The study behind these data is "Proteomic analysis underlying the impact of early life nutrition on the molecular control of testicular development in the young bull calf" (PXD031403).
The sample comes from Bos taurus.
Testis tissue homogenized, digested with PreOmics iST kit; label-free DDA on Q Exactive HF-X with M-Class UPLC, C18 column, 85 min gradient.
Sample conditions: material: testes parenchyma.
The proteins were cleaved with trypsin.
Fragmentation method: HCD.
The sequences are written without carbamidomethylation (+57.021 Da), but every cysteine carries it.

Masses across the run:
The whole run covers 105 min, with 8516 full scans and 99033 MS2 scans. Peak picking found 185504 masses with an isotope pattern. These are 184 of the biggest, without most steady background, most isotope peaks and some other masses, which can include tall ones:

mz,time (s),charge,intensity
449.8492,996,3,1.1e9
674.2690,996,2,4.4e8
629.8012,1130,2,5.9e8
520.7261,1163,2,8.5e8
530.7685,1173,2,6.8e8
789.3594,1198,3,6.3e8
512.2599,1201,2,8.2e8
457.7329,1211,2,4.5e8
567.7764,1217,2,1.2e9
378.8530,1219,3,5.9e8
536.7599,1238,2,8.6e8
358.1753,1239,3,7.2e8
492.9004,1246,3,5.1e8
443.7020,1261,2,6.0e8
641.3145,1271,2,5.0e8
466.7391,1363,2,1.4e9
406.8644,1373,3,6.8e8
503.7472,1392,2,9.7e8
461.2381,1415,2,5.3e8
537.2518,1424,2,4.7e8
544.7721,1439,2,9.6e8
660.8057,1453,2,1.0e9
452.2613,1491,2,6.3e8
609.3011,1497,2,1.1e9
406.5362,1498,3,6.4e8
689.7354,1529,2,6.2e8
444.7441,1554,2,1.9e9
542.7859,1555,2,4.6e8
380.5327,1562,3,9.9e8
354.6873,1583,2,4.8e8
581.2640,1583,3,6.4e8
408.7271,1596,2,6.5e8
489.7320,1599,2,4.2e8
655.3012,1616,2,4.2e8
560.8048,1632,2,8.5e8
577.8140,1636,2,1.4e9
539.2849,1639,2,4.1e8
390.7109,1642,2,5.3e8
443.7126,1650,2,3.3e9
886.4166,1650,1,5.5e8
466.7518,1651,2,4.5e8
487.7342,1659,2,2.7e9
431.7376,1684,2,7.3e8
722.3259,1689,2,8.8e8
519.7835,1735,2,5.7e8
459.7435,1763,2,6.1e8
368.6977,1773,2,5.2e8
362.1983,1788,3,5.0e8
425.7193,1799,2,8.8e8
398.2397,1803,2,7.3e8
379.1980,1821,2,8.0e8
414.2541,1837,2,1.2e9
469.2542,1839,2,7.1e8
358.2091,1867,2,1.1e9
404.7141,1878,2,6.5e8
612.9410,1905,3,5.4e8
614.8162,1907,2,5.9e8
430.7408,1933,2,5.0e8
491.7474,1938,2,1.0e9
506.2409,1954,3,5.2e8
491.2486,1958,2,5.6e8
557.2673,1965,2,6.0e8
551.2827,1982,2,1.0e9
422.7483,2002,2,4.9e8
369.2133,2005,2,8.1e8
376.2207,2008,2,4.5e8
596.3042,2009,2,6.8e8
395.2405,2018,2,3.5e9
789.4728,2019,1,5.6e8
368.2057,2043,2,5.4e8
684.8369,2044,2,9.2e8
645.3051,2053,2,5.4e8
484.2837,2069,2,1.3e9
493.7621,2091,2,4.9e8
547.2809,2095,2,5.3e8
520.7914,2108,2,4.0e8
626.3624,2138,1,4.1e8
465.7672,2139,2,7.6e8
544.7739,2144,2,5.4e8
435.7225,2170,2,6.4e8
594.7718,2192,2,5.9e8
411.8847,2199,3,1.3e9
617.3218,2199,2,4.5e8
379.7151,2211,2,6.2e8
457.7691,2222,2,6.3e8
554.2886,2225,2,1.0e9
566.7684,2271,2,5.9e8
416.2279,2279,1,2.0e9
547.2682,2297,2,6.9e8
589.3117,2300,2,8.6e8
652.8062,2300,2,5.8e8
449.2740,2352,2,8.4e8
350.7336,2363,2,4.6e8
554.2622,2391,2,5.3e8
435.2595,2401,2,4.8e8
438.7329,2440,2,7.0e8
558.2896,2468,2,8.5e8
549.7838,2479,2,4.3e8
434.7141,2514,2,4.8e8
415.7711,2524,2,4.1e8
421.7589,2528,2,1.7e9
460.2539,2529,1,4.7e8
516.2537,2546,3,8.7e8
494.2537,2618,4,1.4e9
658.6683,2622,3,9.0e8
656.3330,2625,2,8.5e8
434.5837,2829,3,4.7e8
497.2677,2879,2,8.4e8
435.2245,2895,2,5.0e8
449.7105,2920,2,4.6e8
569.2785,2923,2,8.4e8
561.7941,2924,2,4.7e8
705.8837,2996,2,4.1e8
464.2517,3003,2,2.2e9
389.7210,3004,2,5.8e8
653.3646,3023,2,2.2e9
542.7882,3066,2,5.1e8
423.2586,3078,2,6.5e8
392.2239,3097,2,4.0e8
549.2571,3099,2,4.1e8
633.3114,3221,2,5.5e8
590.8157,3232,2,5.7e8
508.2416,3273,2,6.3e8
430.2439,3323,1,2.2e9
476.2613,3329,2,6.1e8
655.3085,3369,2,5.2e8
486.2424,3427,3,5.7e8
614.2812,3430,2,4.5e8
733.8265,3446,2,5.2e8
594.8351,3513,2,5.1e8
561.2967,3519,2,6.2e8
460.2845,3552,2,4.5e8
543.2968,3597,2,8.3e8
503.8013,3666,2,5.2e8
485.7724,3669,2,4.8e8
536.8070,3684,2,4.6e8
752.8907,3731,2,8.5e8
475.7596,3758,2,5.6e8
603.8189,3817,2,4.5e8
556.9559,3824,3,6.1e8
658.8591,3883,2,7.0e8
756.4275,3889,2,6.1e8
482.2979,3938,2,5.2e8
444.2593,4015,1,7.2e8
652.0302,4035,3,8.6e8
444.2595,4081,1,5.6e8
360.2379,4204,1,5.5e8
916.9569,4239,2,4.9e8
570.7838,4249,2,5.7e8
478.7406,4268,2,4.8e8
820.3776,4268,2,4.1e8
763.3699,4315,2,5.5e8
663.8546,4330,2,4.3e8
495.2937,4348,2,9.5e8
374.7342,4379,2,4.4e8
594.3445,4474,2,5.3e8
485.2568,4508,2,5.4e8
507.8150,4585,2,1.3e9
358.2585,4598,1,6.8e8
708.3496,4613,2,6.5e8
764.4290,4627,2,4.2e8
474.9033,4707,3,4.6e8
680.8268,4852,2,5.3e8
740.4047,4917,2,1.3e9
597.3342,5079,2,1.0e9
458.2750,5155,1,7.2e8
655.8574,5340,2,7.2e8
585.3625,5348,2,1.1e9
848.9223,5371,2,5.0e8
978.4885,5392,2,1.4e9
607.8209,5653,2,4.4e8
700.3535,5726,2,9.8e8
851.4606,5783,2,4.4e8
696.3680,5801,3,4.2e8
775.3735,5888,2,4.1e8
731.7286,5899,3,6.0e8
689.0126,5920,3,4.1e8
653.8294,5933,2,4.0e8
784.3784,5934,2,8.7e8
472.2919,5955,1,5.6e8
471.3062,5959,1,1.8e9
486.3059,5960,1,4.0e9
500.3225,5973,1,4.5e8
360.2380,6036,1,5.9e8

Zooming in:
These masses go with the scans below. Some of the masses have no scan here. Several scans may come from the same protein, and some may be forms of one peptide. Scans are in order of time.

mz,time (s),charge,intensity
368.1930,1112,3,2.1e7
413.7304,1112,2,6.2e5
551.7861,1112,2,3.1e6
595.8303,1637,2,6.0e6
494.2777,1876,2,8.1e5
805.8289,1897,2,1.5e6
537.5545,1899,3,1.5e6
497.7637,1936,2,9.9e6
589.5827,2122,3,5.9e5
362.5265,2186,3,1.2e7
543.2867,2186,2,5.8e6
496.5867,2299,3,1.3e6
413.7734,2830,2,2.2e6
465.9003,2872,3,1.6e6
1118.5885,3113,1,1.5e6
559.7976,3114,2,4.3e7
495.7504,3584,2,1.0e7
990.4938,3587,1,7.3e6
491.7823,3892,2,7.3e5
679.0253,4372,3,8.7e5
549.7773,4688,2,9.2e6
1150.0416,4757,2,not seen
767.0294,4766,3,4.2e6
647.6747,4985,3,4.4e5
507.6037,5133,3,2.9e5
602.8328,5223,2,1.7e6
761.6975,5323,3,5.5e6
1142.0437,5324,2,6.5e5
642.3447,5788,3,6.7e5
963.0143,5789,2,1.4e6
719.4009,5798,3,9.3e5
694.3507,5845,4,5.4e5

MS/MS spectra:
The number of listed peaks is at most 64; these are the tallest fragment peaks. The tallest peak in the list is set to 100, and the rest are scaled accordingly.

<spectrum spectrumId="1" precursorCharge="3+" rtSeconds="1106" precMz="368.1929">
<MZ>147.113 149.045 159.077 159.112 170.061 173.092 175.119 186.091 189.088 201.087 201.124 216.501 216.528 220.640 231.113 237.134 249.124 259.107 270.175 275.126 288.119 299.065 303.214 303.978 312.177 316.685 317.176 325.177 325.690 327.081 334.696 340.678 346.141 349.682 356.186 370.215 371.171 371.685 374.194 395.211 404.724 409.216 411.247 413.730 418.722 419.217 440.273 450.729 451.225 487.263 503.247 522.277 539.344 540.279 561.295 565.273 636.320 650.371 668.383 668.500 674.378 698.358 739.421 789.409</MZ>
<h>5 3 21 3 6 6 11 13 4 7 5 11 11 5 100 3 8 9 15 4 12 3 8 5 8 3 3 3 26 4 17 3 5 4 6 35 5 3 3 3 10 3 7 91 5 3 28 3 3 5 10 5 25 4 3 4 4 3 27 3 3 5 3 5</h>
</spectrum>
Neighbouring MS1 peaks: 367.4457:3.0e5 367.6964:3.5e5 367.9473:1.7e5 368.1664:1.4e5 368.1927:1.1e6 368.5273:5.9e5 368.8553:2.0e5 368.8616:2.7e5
Ions assigned:
147.113	y1 +K
303.214	y2 +R
440.273	y3 +H
220.640	y3²⁺
539.344	y4 +V
270.175	y4²⁺
668.383	y5 +E
334.696	y5²⁺
739.421	y6 +A
370.215	y6²⁺
413.730	y7²⁺ +S
487.263	y8²⁺ +F
325.177	y8³⁺
650.371	y5-H2O
325.690	y5-H2O²⁺
404.724	y7-H2O²⁺
259.107	b2-H2O
346.141	b3-H2O
249.124	a2
159.077	int. SA
173.092	int. AE-CO
201.087	int. AE
237.134	int. VH
288.119	int. SAE
522.277	int. EVHR
Best hit: EFSAEVHRK
Estimated probability: 99%

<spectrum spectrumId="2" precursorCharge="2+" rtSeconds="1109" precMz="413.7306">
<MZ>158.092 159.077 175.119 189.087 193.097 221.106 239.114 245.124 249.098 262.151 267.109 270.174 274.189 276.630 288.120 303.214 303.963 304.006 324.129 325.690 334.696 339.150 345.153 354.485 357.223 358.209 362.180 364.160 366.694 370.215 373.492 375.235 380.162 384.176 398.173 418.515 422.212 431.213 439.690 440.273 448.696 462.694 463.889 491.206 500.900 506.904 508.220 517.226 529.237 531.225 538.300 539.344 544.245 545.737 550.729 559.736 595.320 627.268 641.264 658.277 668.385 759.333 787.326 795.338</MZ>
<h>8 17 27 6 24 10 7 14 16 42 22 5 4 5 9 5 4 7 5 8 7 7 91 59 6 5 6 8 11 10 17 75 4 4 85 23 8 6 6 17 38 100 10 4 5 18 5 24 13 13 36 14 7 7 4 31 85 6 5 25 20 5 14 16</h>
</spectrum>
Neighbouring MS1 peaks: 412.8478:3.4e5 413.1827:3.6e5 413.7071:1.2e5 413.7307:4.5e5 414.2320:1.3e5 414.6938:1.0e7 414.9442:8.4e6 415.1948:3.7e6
Compared with scan 1, this peptide measures about 276.11 Da lighter. The two peak together, so the shorter may have broken off the longer in the ion source. The peaks in common include scan 1's y2, y3, y4, y4²⁺, y5, y5²⁺ and y6²⁺.
Ions assigned:
303.214	y2 +RK
440.273	y3 +H
539.344	y4 +V
270.174	y4²⁺
668.385	y5 +E
334.696	y5²⁺
370.215	y6²⁺ +A
159.077	b2 +SA
288.120	b3 +E
325.690	y5-H2O²⁺
Best hit: SAEVHRK
Estimated probability: 70%

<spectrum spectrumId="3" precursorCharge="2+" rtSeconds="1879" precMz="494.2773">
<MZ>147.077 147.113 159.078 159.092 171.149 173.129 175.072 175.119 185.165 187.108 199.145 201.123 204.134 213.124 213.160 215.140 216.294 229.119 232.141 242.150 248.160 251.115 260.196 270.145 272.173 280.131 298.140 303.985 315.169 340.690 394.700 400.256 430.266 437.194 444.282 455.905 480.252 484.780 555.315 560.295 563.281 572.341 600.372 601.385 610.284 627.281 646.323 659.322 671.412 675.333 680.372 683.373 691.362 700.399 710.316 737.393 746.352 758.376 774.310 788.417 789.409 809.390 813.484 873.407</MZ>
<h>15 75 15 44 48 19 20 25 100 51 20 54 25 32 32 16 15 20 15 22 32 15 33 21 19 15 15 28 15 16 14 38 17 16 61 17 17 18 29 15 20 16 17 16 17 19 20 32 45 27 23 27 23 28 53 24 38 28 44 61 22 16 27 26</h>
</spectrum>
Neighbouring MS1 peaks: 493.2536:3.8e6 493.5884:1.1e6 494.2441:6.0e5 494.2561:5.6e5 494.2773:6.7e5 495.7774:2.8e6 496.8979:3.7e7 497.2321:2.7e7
Ions assigned:
147.113	y1 +K
260.196	y2 +L
444.282	y4 +PS
572.341	y5 +Q
700.399	y6 +Q
813.484	y7 +L
175.072	b2 +SS
555.315	y5-NH3
683.373	y6-NH3
270.145	b3-H2O
147.077	a2
Best hit: SSLQQPSLK
Estimated probability: 99%

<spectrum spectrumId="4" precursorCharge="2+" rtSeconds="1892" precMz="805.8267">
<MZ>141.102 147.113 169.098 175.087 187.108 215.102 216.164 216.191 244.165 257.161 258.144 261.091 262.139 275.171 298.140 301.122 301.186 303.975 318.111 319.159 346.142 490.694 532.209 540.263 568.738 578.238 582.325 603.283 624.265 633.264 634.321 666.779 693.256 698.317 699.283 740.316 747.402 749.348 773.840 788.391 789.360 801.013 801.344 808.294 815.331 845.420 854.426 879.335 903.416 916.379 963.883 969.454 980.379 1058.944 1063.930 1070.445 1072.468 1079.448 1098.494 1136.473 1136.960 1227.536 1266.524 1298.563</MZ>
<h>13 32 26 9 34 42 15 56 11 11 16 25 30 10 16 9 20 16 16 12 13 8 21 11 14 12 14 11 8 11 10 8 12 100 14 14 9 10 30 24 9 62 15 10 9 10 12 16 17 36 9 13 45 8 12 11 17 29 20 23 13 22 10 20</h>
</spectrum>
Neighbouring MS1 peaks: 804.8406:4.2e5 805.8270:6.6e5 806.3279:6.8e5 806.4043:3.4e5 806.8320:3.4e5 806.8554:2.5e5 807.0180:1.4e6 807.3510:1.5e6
Ions assigned:
147.113	y1 +K
578.238	y4 +HM[Oxidation]M[Oxidation]
808.294	y6 +DD
879.335	y7 +A
980.379	y8 +T
490.694	y8²⁺
1079.448	y9 +V
1136.473	y10 +G
568.738	y10²⁺
633.264	y11²⁺ +E
215.102	b2 +DV
346.142	b3 +M
532.209	b5 +EG
815.331	y7-CH4SO
916.379	y8-CH4SO
1072.468	y10-CH4SO
187.108	a2
258.144	int. GVT
318.111	int. MEG
Best hit: DVMEGVTADDHM[Oxidation]M[Oxidation]K
Estimated probability: 99%

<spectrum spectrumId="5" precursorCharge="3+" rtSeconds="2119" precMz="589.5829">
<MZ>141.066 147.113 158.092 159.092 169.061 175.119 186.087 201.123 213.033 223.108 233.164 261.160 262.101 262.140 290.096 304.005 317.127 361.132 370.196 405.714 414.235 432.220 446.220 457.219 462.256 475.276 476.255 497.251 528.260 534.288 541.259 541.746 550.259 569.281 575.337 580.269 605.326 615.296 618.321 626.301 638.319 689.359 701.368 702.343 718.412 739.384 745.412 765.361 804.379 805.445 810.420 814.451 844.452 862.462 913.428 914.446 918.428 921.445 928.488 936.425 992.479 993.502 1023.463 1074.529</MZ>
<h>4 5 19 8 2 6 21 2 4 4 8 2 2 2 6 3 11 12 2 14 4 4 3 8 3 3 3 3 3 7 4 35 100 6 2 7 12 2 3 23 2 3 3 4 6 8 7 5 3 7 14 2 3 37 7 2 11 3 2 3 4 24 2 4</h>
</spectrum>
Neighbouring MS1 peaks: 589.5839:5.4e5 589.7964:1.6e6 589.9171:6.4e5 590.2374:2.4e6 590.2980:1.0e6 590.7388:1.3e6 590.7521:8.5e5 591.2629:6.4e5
Ions assigned:
147.113	y1 +K
528.260	y4 +PHM[Oxidation]
615.296	y5 +S
936.425	y8 +SFS
1023.463	y9 +S
Best hit: ENYSSYSSFSSPHM[Oxidation]K
Estimated probability: 40%
Not ruled out: ENYSSYSSFSSP[Oxidation]HMK, 10%
Same sequence; the site is what is uncertain.

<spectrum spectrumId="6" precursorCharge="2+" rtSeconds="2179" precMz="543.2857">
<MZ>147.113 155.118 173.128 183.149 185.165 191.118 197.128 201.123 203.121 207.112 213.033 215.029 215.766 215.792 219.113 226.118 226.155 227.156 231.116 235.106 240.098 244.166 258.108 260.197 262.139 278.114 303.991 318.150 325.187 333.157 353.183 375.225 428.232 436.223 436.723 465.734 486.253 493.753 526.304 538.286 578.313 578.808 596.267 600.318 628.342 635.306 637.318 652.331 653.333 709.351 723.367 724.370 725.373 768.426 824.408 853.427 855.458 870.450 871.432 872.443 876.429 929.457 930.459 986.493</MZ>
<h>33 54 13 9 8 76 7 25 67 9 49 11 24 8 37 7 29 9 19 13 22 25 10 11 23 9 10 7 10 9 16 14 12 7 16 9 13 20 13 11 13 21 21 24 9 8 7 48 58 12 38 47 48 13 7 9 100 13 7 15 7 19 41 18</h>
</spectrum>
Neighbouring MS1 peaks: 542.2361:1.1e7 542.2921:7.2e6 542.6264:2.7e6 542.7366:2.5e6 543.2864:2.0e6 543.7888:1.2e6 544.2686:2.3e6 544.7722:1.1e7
Ions assigned:
147.113	y1 +K
260.197	y2 +I
526.304	y4 +HE
768.426	y6 +IE
855.458	y7 +S
428.232	y7²⁺
986.493	y8 +M
493.753	y8²⁺
231.116	b2 +VM
318.150	b3 +S
203.121	a2
Best hit: VMSIEHEIK
Estimated probability: 99%

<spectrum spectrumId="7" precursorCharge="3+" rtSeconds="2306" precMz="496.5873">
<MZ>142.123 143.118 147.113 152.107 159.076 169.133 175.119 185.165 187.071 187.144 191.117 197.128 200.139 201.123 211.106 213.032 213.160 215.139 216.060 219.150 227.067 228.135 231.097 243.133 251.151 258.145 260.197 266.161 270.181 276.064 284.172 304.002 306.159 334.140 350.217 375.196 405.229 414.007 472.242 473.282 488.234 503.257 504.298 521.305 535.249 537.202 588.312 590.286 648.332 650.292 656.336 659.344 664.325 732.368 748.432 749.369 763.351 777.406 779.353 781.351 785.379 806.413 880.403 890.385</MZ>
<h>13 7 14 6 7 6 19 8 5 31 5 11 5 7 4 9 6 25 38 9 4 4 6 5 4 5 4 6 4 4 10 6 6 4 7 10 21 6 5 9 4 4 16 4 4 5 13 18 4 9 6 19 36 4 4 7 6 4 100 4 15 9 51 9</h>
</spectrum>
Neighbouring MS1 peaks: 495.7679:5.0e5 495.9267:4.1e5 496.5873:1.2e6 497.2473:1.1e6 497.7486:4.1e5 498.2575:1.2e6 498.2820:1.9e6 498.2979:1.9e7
Ions assigned:
175.119	y1 +R
375.196	y3 +AE
503.257	y4 +Q
590.286	y5 +S
656.336	b5
785.379	b6 +E
191.117	b3-H2O²⁺
Best hit: ERLQEELSQAER
Estimated probability: 90%

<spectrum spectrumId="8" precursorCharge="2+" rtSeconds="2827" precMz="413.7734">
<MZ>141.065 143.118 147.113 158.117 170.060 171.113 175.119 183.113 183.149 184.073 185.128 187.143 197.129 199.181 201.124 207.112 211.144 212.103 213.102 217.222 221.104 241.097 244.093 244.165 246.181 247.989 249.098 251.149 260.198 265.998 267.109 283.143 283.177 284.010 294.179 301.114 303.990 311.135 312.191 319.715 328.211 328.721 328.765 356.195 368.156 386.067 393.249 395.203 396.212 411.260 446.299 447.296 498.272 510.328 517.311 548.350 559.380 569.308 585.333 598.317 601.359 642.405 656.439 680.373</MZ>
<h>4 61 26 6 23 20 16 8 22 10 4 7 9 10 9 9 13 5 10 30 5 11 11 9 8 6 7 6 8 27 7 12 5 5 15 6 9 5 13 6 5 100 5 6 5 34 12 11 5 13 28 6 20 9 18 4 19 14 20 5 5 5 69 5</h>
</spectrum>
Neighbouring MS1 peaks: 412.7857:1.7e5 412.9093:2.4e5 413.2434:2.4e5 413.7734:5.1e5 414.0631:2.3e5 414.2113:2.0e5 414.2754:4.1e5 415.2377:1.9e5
Ions assigned:
147.113	y1 +K
246.181	y2 +V
446.299	y4 +TV
559.380	y5 +L
656.439	y6 +P
328.721	y6²⁺
171.113	b2 +AV
319.715	y6-H2O²⁺
143.118	a2
294.179	int. PLT-H2O
312.191	int. PLT
411.260	int. VPLT
510.328	int. PLTVV
Best hit: AVPLTVVK
Estimated probability: 98%

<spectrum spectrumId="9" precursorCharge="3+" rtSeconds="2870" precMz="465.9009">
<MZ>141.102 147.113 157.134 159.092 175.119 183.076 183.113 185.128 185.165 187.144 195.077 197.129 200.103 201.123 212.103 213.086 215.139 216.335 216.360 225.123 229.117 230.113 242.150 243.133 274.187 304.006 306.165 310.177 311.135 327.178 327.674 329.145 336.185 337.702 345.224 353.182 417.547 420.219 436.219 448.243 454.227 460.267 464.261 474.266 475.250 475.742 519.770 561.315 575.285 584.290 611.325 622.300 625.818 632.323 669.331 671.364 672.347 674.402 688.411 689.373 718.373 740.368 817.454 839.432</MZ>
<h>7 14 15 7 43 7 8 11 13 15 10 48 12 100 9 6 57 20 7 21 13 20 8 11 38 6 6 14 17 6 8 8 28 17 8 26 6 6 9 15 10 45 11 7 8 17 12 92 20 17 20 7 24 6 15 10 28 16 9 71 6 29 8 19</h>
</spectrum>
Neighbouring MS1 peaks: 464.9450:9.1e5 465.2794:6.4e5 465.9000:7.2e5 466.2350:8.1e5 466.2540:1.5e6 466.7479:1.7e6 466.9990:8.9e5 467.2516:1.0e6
Ions assigned:
175.119	y1 +R
345.224	y3 +GL
474.266	y4 +E
611.325	y5 +H
306.165	y5²⁺
740.368	y6 +E
839.432	y7 +V
420.219	y7²⁺
519.770	y9²⁺ +AQ
584.290	y10²⁺ +E
229.117	b2 +DI
475.250	y8-H2O²⁺
575.285	y10-H2O²⁺
632.323	y11-NH3²⁺
201.123	a2
311.135	int. EAQ-H2O
329.145	int. EAQ
Best hit: DIEAQVEHEGLR
Estimated probability: 99%

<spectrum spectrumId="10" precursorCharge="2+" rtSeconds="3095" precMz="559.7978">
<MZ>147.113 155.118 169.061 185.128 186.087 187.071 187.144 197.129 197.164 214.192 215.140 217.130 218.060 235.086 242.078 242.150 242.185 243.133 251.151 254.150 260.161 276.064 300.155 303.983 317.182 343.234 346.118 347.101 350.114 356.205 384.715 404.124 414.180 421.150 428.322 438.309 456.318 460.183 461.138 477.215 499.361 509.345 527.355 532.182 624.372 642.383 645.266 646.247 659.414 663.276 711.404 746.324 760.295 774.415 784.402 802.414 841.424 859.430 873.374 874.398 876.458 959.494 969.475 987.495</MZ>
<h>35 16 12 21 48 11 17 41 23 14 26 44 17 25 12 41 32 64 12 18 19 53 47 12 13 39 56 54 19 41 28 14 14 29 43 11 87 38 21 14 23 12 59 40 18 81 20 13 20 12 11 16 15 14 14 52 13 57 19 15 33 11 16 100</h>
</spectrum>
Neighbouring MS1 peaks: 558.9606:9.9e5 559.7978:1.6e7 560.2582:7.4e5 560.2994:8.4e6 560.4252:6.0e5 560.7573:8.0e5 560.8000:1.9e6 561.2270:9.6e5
Ions assigned:
260.161	y2 +QI
317.182	y3 +G
477.215	y4 +C
663.276	y6 +AD
242.185	b2 +KI
343.234	b3 +T
456.318	b4 +I
527.355	b5 +A
642.383	b6 +D
802.414	b7 +C
859.430	b8 +G
987.495	b9 +Q
242.150	y2-H2O
243.133	y2-NH3
300.155	y3-NH3
460.183	y4-NH3
645.266	y6-H2O
646.247	y6-NH3
438.309	b4-H2O
509.345	b5-H2O
624.372	b6-H2O
784.402	b7-H2O
841.424	b8-H2O
969.475	b9-H2O
214.192	a2
428.322	a4
499.361	a5
774.415	a7
959.494	a9
185.128	int. IA
186.087	int. GQ
187.071	int. AD
187.144	int. IT-CO
197.129	int. IT-H2O
215.140	int. IT
218.060	int. CG
276.064	int. DC
346.118	int. CGQ
347.101	int. ADC
404.124	int. ADCG
Best hit: KITIADCGQI
Estimated probability: 99%

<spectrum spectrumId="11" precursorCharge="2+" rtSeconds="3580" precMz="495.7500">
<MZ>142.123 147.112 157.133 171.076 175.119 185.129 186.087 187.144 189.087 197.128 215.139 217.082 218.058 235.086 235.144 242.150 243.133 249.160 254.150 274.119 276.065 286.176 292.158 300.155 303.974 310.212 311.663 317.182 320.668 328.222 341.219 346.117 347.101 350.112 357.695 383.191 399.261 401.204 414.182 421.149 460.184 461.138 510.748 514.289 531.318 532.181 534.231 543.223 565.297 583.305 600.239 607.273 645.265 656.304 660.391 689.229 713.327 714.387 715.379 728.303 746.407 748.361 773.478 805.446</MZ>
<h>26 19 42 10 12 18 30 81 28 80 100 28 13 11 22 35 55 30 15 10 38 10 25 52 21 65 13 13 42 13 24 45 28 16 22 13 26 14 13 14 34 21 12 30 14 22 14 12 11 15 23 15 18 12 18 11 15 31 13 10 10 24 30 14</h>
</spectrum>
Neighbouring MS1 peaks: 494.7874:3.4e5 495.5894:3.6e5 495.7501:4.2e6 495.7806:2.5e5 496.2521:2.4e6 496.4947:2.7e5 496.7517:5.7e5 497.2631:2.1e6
Compared with scan 10, this peptide measures about 128.10 Da lighter. Shared peaks include that scan's y3. Shifted by that mass: that scan's b3 to 215.139 (b2 here), b4 to 328.222 (b3 here), b5 to 399.261 (b4 here), b6 to 514.289 (b5 here).
Ions assigned:
317.182	y3 +GQI
215.139	b2 +IT
328.222	b3 +I
399.261	b4 +A
514.289	b5 +D
242.150	y2-H2O
243.133	y2-NH3
300.155	y3-NH3
460.184	y4-NH3
645.265	y6-H2O
197.128	b2-H2O
310.212	b3-H2O
656.304	b6-H2O
713.327	b7-H2O
187.144	a2
286.176	int. TIA
346.117	int. CGQ
347.101	int. ADC
401.204	int. TIAD
Best hit: ITIADCGQI
Estimated probability: 99%

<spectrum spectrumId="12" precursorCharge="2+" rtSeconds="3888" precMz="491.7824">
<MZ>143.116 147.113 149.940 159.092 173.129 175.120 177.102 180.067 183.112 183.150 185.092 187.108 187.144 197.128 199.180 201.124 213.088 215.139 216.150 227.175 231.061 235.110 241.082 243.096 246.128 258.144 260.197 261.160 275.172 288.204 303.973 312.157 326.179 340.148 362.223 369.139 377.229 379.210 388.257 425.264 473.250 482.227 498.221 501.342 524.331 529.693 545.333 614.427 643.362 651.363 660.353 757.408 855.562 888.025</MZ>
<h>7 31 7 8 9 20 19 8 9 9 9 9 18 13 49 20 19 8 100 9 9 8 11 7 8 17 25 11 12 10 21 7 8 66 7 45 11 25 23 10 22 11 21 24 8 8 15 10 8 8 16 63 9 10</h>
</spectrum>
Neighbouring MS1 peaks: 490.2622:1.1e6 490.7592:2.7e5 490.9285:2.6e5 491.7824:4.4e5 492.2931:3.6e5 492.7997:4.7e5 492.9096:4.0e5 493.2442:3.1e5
Ions assigned:
147.113	y1 +K
275.172	y2 +Q
388.257	y3 +L
501.342	y4 +L
614.427	y5 +L
241.082	b2 +[Gln->pyro-Glu]-QE
369.139	b3 +Q
482.227	b4 +L
258.144	y2-NH3
213.088	a2
Best hit: [Gln->pyro-Glu]-QEQLLLQK
Estimated probability: 99%

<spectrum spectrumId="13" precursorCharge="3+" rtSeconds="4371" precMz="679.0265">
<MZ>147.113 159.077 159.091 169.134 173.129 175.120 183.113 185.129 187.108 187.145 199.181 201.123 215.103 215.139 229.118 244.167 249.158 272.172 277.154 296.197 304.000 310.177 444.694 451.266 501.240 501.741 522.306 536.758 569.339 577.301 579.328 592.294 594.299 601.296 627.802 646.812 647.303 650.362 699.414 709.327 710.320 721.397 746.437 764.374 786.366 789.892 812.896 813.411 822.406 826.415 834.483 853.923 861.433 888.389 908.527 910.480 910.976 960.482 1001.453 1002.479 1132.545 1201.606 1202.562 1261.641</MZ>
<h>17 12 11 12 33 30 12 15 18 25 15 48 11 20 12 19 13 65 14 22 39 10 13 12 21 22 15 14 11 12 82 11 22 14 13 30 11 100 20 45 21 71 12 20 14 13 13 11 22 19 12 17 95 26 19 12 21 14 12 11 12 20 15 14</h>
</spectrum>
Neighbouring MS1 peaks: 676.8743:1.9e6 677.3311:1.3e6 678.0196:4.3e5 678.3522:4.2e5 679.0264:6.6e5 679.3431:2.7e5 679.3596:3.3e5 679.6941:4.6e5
Ions assigned:
175.120	y1 +R
451.266	y3 +LY
522.306	y4 +A
579.328	y5 +G
650.362	y6 +A
721.397	y7 +A
834.483	y8 +L
1261.641	y13
764.374	y15²⁺ +HE
812.896	y16²⁺ +P
861.433	y17²⁺ +P
201.123	b2 +LS
1201.606	b12
601.296	b12²⁺
594.299	y12-NH3²⁺
183.113	b2-H2O
296.197	b3-H2O
813.411	b8-H2O
910.480	b9-H2O
592.294	b12-H2O²⁺
173.129	a2
185.129	int. LA
249.158	int. LY-CO
277.154	int. LY
Best hit: LSLPPHEGPGSELAAGALYR
Estimated probability: 99%

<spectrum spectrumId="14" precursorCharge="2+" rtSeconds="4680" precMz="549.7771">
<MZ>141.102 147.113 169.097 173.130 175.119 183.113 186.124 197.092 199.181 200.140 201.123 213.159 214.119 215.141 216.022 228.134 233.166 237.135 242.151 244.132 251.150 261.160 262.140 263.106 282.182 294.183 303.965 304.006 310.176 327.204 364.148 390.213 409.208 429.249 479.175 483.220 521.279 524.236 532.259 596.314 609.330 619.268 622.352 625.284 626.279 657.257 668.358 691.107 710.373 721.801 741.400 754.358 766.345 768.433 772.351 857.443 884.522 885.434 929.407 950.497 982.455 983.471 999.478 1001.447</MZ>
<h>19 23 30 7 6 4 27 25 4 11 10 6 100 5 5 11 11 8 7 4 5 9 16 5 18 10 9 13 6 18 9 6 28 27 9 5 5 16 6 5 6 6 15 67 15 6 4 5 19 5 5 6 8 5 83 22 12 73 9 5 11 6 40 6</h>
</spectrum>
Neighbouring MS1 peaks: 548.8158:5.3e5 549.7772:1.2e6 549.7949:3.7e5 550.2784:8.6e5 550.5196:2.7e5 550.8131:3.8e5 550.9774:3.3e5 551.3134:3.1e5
Ions assigned:
147.113	y1 +K
262.140	y2 +D
409.208	y3 +F
524.236	y4 +D
625.284	y5 +T
772.351	y6 +F
885.434	y7 +L
999.478	y8 +N
214.119	b2 +VN
327.204	b3 +L
244.132	y2-H2O
982.455	y8-NH3
197.092	b2-NH3
310.176	b3-NH3
186.124	a2
200.140	int. NL-CO
228.134	int. NL
233.166	int. LF-CO
261.160	int. LF
364.148	int. FTD
479.175	int. TDFD
Best hit: VNLFTDFDK
Estimated probability: 99%

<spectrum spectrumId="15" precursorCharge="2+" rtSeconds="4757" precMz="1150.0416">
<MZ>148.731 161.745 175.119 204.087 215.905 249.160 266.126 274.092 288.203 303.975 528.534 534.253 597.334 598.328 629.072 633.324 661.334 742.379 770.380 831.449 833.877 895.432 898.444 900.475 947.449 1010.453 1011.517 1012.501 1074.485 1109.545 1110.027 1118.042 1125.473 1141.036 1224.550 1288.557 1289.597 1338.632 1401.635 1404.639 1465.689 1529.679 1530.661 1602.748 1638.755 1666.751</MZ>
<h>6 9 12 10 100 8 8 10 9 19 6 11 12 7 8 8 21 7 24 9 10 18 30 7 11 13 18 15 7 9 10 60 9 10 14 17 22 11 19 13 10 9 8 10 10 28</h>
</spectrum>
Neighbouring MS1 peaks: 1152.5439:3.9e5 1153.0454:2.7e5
Ions assigned:
175.119	y1 +R
288.203	y2 +I
661.334	y5 +PM[Oxidation]E
895.432	y7 +SF
1010.453	y8 +D
1125.473	y9 +D
1288.557	y10 +Y
1401.635	y11 +L
1529.679	y12 +Q
1666.751	y13 +H
833.877	y13²⁺
947.449	y15²⁺ +QV
534.253	b4
633.324	b5 +V
770.380	b6 +H
898.444	b7 +Q
1011.517	b8 +L
1289.597	b10 +YD
1404.639	b11 +D
1638.755	b13 +SF
597.334	y5-CH4SO
1224.550	y10-CH4SO
1465.689	y12-CH4SO
1602.748	y13-CH4SO
249.160	a2
1118.042	p-CH4SO²⁺
1141.036	p-H2O²⁺
266.126	int. HQ
Best hit: YLEQVHQLYDDSFPM[Oxidation]EIR
Estimated probability: 99%

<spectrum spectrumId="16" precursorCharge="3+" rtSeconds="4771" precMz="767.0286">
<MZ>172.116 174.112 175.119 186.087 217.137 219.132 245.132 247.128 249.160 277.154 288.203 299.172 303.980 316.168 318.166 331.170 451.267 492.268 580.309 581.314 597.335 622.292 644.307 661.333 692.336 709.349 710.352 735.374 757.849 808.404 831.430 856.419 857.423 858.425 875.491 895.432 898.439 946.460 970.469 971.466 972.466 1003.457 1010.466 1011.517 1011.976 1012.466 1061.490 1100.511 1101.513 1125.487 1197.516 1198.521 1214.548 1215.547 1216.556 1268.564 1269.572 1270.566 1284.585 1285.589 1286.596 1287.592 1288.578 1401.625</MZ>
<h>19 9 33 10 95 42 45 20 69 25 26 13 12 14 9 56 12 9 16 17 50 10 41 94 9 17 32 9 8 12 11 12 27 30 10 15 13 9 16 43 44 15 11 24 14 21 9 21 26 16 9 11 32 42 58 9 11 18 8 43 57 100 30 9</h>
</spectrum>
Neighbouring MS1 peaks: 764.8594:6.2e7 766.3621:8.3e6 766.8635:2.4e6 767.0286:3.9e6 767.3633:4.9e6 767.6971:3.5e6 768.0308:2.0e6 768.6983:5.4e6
Same neutral mass as scan 15, at another charge and at about the same time. Recurring here: scan 15's b8, y1, y2, y5, y7, y8, y9 and y11.
Ions assigned:
175.119	y1 +R
288.203	y2 +I
661.333	y5 +PM[Oxidation]E
331.170	y5²⁺
808.404	y6 +F
895.432	y7 +S
1010.466	y8 +D
1125.487	y9 +D
1401.625	y11 +LY
277.154	b2 +YL
898.439	b7
1011.517	b8 +L
597.335	y5-CH4SO
644.307	y5-NH3
299.172	y5-CH4SO²⁺
831.430	y7-CH4SO
946.460	y8-CH4SO
1061.490	y9-CH4SO
1003.457	y16-NH3²⁺
249.160	a2
Best hit: YLEQVHQLYDDSFPM[Oxidation]EIR
Estimated probability: 99%

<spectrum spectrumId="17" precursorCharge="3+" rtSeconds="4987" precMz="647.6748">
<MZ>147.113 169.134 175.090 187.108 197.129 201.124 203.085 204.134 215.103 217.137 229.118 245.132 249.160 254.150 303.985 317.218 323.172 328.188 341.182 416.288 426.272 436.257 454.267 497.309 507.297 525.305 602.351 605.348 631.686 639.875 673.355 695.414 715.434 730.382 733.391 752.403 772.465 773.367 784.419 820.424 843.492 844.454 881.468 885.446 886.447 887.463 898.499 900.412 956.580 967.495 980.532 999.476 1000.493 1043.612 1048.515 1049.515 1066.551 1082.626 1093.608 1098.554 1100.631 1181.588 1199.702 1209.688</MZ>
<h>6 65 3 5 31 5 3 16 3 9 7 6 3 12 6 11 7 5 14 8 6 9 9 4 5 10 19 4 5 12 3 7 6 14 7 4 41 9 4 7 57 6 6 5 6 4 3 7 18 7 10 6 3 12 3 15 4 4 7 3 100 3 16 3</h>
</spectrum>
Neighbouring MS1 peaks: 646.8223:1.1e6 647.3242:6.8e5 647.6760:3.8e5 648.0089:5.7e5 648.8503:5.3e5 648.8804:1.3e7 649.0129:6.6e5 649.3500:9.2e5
Ions assigned:
147.113	y1 +K
673.355	y6
730.382	y7 +G
900.412	b8
999.476	b9 +V
1098.554	b10 +V
201.124	y2-NH3
Best hit: LPDM[Oxidation]LNAEVVLGNVQNAK
Estimated probability: 90%

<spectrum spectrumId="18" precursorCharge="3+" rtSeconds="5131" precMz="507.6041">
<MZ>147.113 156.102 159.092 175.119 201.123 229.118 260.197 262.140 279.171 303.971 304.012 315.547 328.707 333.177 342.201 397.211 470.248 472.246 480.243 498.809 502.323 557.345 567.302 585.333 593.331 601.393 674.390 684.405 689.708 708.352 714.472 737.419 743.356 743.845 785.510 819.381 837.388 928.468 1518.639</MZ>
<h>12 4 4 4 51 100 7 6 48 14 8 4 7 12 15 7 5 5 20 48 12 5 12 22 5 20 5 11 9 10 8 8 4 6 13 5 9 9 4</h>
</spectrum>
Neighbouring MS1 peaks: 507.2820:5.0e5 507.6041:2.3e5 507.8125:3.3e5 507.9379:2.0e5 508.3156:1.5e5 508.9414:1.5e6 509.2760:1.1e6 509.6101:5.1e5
Ions assigned:
147.113	y1 +K
262.140	y2 +D
333.177	y3 +A
480.243	y4 +F
593.331	y5 +L
708.352	y6 +D
837.388	y7 +E
472.246	b4
585.333	b5 +L
684.405	b6 +V
928.468	b8 +ED
819.381	y7-H2O
342.201	int. LVE
Best hit: VDRTLVEDLFADK
Estimated probability: 99%

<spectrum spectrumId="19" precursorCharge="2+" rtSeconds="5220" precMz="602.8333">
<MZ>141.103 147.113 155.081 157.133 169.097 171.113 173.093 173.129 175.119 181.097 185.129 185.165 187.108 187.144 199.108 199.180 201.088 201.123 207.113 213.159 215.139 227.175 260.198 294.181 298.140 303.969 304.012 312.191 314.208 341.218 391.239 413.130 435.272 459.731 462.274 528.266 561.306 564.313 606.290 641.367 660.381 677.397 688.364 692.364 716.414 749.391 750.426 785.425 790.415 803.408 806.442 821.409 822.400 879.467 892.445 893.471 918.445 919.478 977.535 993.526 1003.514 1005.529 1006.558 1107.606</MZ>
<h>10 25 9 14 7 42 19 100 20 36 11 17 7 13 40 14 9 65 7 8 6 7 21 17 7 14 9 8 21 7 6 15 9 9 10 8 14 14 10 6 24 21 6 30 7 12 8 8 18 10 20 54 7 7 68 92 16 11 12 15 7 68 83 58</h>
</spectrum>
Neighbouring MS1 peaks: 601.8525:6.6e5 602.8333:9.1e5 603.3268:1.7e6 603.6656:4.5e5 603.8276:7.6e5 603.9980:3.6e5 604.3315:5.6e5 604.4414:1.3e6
Ions assigned:
175.119	y1 +R
435.272	y3 +LF
564.313	y4 +E
677.397	y5 +I
806.442	y6 +E
893.471	y7 +S
1006.558	y8 +L
1107.606	y9 +T
199.108	b2 +PT
312.191	b3 +L
528.266	b5 +SE
181.097	b2-H2O
294.181	b3-H2O
171.113	a2
Best hit: PTLSEIELFR
Estimated probability: 99%

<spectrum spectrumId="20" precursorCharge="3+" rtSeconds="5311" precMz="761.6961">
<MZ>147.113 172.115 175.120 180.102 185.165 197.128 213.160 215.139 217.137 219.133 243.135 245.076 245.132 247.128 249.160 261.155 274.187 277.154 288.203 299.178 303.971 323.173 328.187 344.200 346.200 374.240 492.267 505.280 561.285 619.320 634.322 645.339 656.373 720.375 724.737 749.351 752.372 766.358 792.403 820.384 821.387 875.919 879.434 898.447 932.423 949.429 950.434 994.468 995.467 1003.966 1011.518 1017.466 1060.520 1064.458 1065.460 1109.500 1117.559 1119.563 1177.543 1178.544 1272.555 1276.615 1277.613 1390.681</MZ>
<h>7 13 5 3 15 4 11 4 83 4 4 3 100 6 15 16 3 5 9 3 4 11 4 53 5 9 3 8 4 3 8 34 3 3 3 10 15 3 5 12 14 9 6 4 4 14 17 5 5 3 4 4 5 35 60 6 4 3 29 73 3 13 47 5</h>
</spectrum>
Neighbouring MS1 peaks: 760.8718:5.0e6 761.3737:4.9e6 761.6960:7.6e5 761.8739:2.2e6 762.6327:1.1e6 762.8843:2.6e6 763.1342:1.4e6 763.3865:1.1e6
Compared with scan 16, this peptide measures about 16.00 Da lighter. Shared peaks include scan 16's b2, b7, b8, y1 and y2. Moved by the same mass, divided by the ion's charge: scan 16's y5 to 645.339, y5²⁺ to 323.173, y6 to 792.403, y7 to 879.434, y8 to 994.468.
Ions assigned:
175.120	y1 +R
288.203	y2 +I
645.339	y5 +PME
323.173	y5²⁺
792.403	y6 +F
879.434	y7 +S
994.468	y8 +D
1109.500	y9 +D
1272.555	y10 +Y
1003.966	y16²⁺
1060.520	y17²⁺ +L
277.154	b2 +YL
898.447	b7
1011.518	b8 +L
995.467	y16-NH3²⁺
752.372	b6-H2O
249.160	a2
Best hit: YLEQVHQLYDDSFPMEIR
Estimated probability: 99%

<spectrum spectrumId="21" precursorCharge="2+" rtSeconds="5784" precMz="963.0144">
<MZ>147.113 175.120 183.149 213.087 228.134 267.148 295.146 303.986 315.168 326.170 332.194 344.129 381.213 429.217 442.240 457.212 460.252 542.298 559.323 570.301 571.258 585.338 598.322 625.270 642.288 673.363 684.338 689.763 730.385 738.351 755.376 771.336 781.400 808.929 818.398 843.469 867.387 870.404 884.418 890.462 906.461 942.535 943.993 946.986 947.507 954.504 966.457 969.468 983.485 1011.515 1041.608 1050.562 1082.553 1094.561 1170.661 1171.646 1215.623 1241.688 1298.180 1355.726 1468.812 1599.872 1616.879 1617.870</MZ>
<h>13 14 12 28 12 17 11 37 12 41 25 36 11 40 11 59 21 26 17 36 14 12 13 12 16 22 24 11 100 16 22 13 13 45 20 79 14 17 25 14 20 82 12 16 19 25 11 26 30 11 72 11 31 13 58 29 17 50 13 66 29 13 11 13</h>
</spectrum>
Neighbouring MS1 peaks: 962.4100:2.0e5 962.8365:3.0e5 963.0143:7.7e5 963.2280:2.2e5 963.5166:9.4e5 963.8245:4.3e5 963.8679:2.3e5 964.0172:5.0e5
Relative to scan 17, the neutral mass is about 15.99 Da lighter. Shared peaks include scan 17's y1, y6 and y7. Moved by the same mass: that scan's b8 to 884.418, b9 to 983.485, b10 to 1082.553.
Ions assigned:
147.113	y1 +K
332.194	y3 +NA
460.252	y4 +Q
559.323	y5 +V
673.363	y6 +N
730.385	y7 +G
843.469	y8 +L
942.535	y9 +V
1041.608	y10 +V
1170.661	y11 +E
1241.688	y12 +A
1355.726	y13 +N
1468.812	y14 +L
1599.872	y15 +M
906.461	y17²⁺ +PD
326.170	b3 +LPD
457.212	b4 +M
570.301	b5 +L
684.338	b6 +N
755.376	b7 +A
884.418	b8 +E
983.485	b9 +V
1082.553	b10 +V
315.168	y3-NH3
442.240	y4-H2O
542.298	y5-NH3
738.351	b7-NH3
867.387	b8-NH3
966.457	b9-NH3
183.149	a2
429.217	a4
954.504	p-NH3²⁺
213.087	int. PD
228.134	int. LN
344.129	int. PDM
571.258	int. PDMLN
642.288	int. PDMLNA
Best hit: LPDMLNAEVVLGNVQNAK
Estimated probability: 99%

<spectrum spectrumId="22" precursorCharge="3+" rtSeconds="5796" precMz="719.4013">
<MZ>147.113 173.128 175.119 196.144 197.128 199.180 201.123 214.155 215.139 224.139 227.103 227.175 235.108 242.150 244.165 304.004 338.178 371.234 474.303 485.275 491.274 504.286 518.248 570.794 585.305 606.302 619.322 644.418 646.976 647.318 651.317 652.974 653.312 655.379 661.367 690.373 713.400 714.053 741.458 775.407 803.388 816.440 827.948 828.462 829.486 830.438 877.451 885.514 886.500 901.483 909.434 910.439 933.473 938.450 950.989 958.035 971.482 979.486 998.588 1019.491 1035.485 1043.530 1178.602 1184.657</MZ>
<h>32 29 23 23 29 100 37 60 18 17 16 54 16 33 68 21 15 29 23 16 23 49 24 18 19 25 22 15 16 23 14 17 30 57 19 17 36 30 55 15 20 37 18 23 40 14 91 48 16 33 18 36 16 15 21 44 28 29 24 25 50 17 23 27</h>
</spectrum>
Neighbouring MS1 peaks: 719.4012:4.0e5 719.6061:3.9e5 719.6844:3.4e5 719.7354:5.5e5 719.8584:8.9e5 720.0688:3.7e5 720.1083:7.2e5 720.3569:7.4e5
Ions assigned:
175.119	y1 +R
474.303	y4 +LVS
741.458	y7 +PAV
371.234	y7²⁺
885.514	y9 +GS
998.588	y10 +L
1184.657	y12 +GE
661.367	y13²⁺ +H
827.948	y16²⁺ +YIG
901.483	y17²⁺ +F
958.035	y18²⁺ +I
242.150	b2 +QI
224.139	b2-H2O
485.275	b4-NH3
570.794	b10-H2O²⁺
214.155	a2
713.400	p-H2O³⁺
Best hit: QIIFYIGHGELGSPAVLVSR
Estimated probability: 99%

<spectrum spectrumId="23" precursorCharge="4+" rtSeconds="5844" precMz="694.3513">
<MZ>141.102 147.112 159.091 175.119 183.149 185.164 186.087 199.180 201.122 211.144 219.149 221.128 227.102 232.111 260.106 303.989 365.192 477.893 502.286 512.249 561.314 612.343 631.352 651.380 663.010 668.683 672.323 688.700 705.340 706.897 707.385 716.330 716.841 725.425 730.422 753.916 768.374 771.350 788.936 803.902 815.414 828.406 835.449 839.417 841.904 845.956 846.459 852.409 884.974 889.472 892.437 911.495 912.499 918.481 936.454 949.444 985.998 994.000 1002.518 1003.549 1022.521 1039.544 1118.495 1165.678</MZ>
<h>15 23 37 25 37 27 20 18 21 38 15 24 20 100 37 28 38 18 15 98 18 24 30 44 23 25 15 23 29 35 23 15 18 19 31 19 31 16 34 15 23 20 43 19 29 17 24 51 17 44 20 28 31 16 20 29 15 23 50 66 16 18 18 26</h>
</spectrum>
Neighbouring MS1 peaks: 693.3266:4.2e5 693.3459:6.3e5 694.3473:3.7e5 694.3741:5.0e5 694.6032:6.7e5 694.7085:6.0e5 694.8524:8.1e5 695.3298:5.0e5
Ions assigned:
175.119	y1 +R
502.286	y8²⁺
651.380	y11²⁺ +GLQ
788.936	y13²⁺ +FQ
845.956	y14²⁺ +N
889.472	y15²⁺ +S
1002.518	y17²⁺ +PE
668.683	y17³⁺
260.106	b2 +CV
771.350	b6
706.897	y12-NH3²⁺
994.000	y17-NH3²⁺
232.111	a2
365.192	int. QHV
512.249	int. PLWD
159.091	Imm-W
846.459	y14²⁺ M+1
Best hit: CVPLWDPESNFQGLQTHLLQHVR
Estimated probability: 90%

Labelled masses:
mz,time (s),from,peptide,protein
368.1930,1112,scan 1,EFSAEVHRK,RPL5
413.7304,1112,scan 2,SAEVHRK (uncertain),"RPL5, if the peptide is right"
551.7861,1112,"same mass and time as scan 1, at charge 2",EFSAEVHRK,RPL5
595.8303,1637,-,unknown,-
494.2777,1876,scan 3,SSLQQPSLK,NHS
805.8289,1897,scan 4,DVMEGVTADDHM[Oxidation]M[Oxidation]K,ZNF326
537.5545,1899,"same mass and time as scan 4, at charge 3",DVMEGVTADDHM[Oxidation]M[Oxidation]K,ZNF326
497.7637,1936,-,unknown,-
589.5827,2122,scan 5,ENYSSYSSFSSPHM[Oxidation]K (only a guess),"ZNF326, if the peptide is right"
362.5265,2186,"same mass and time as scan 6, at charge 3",VMSIEHEIK,STAT1
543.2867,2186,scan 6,VMSIEHEIK,STAT1
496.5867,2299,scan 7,ERLQEELSQAER,DCTN1
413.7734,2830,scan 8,AVPLTVVK,TOE1
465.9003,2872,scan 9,DIEAQVEHEGLR,SPSB1
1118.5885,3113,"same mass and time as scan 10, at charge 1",KITIADCGQI,PPIA
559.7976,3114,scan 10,KITIADCGQI,PPIA
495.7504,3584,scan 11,ITIADCGQI,PPIA
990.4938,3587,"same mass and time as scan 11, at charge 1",ITIADCGQI,PPIA
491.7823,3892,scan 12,[Gln->pyro-Glu]-QEQLLLQK,STAT1
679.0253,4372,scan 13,LSLPPHEGPGSELAAGALYR,DCTN1
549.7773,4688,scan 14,VNLFTDFDK,EIF3B
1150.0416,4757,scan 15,YLEQVHQLYDDSFPM[Oxidation]EIR,STAT1
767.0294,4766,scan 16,YLEQVHQLYDDSFPM[Oxidation]EIR,STAT1
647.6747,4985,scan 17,LPDM[Oxidation]LNAEVVLGNVQNAK,SNRNP200
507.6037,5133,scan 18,VDRTLVEDLFADK,SNRNP200
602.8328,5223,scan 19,PTLSEIELFR,SNRNP200
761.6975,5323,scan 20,YLEQVHQLYDDSFPMEIR,STAT1
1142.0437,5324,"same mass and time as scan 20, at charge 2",YLEQVHQLYDDSFPMEIR,STAT1
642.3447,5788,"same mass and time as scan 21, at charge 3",LPDMLNAEVVLGNVQNAK,SNRNP200
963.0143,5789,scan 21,LPDMLNAEVVLGNVQNAK,SNRNP200
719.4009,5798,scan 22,QIIFYIGHGELGSPAVLVSR,SPSB1
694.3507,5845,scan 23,CVPLWDPESNFQGLQTHLLQHVR,SPSB1

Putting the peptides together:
- Scans 6, 12, 15, 16 and 20: 3 peptides of Signal transducer and activator of transcription (STAT1, A0A3Q1ME65). These scans cover residues 82-99, 221-229 and 262-269 of its 817 residues.
- Scans 7 and 13: 2 peptides of Dynactin subunit 1 (DCTN1, A5PKJ3). These scans cover residues 373-384 and 1092-1111 of its 1239 residues.
- Scans 9, 22 and 23: 3 peptides of GDH/6PGL endoplasmic bifunctional protein (SPSB1, A0AAA9SPV0). These scans cover residues 135-146, 409-428 and 636-658 of its 804 residues.
- Scans 10 and 11: 2 peptides of Peptidyl-prolyl cis-trans isomerase A (PPIA, P62935). These scans cover residues 155-164 of its 164 residues.
- Scans 17, 18, 19 and 21: 3 peptides of U5 small nuclear ribonucleoprotein 200 kDa helicase (SNRNP200, E1BH78). These scans cover residues 792-804, 897-914 and 1007-1016 of its 2136 residues.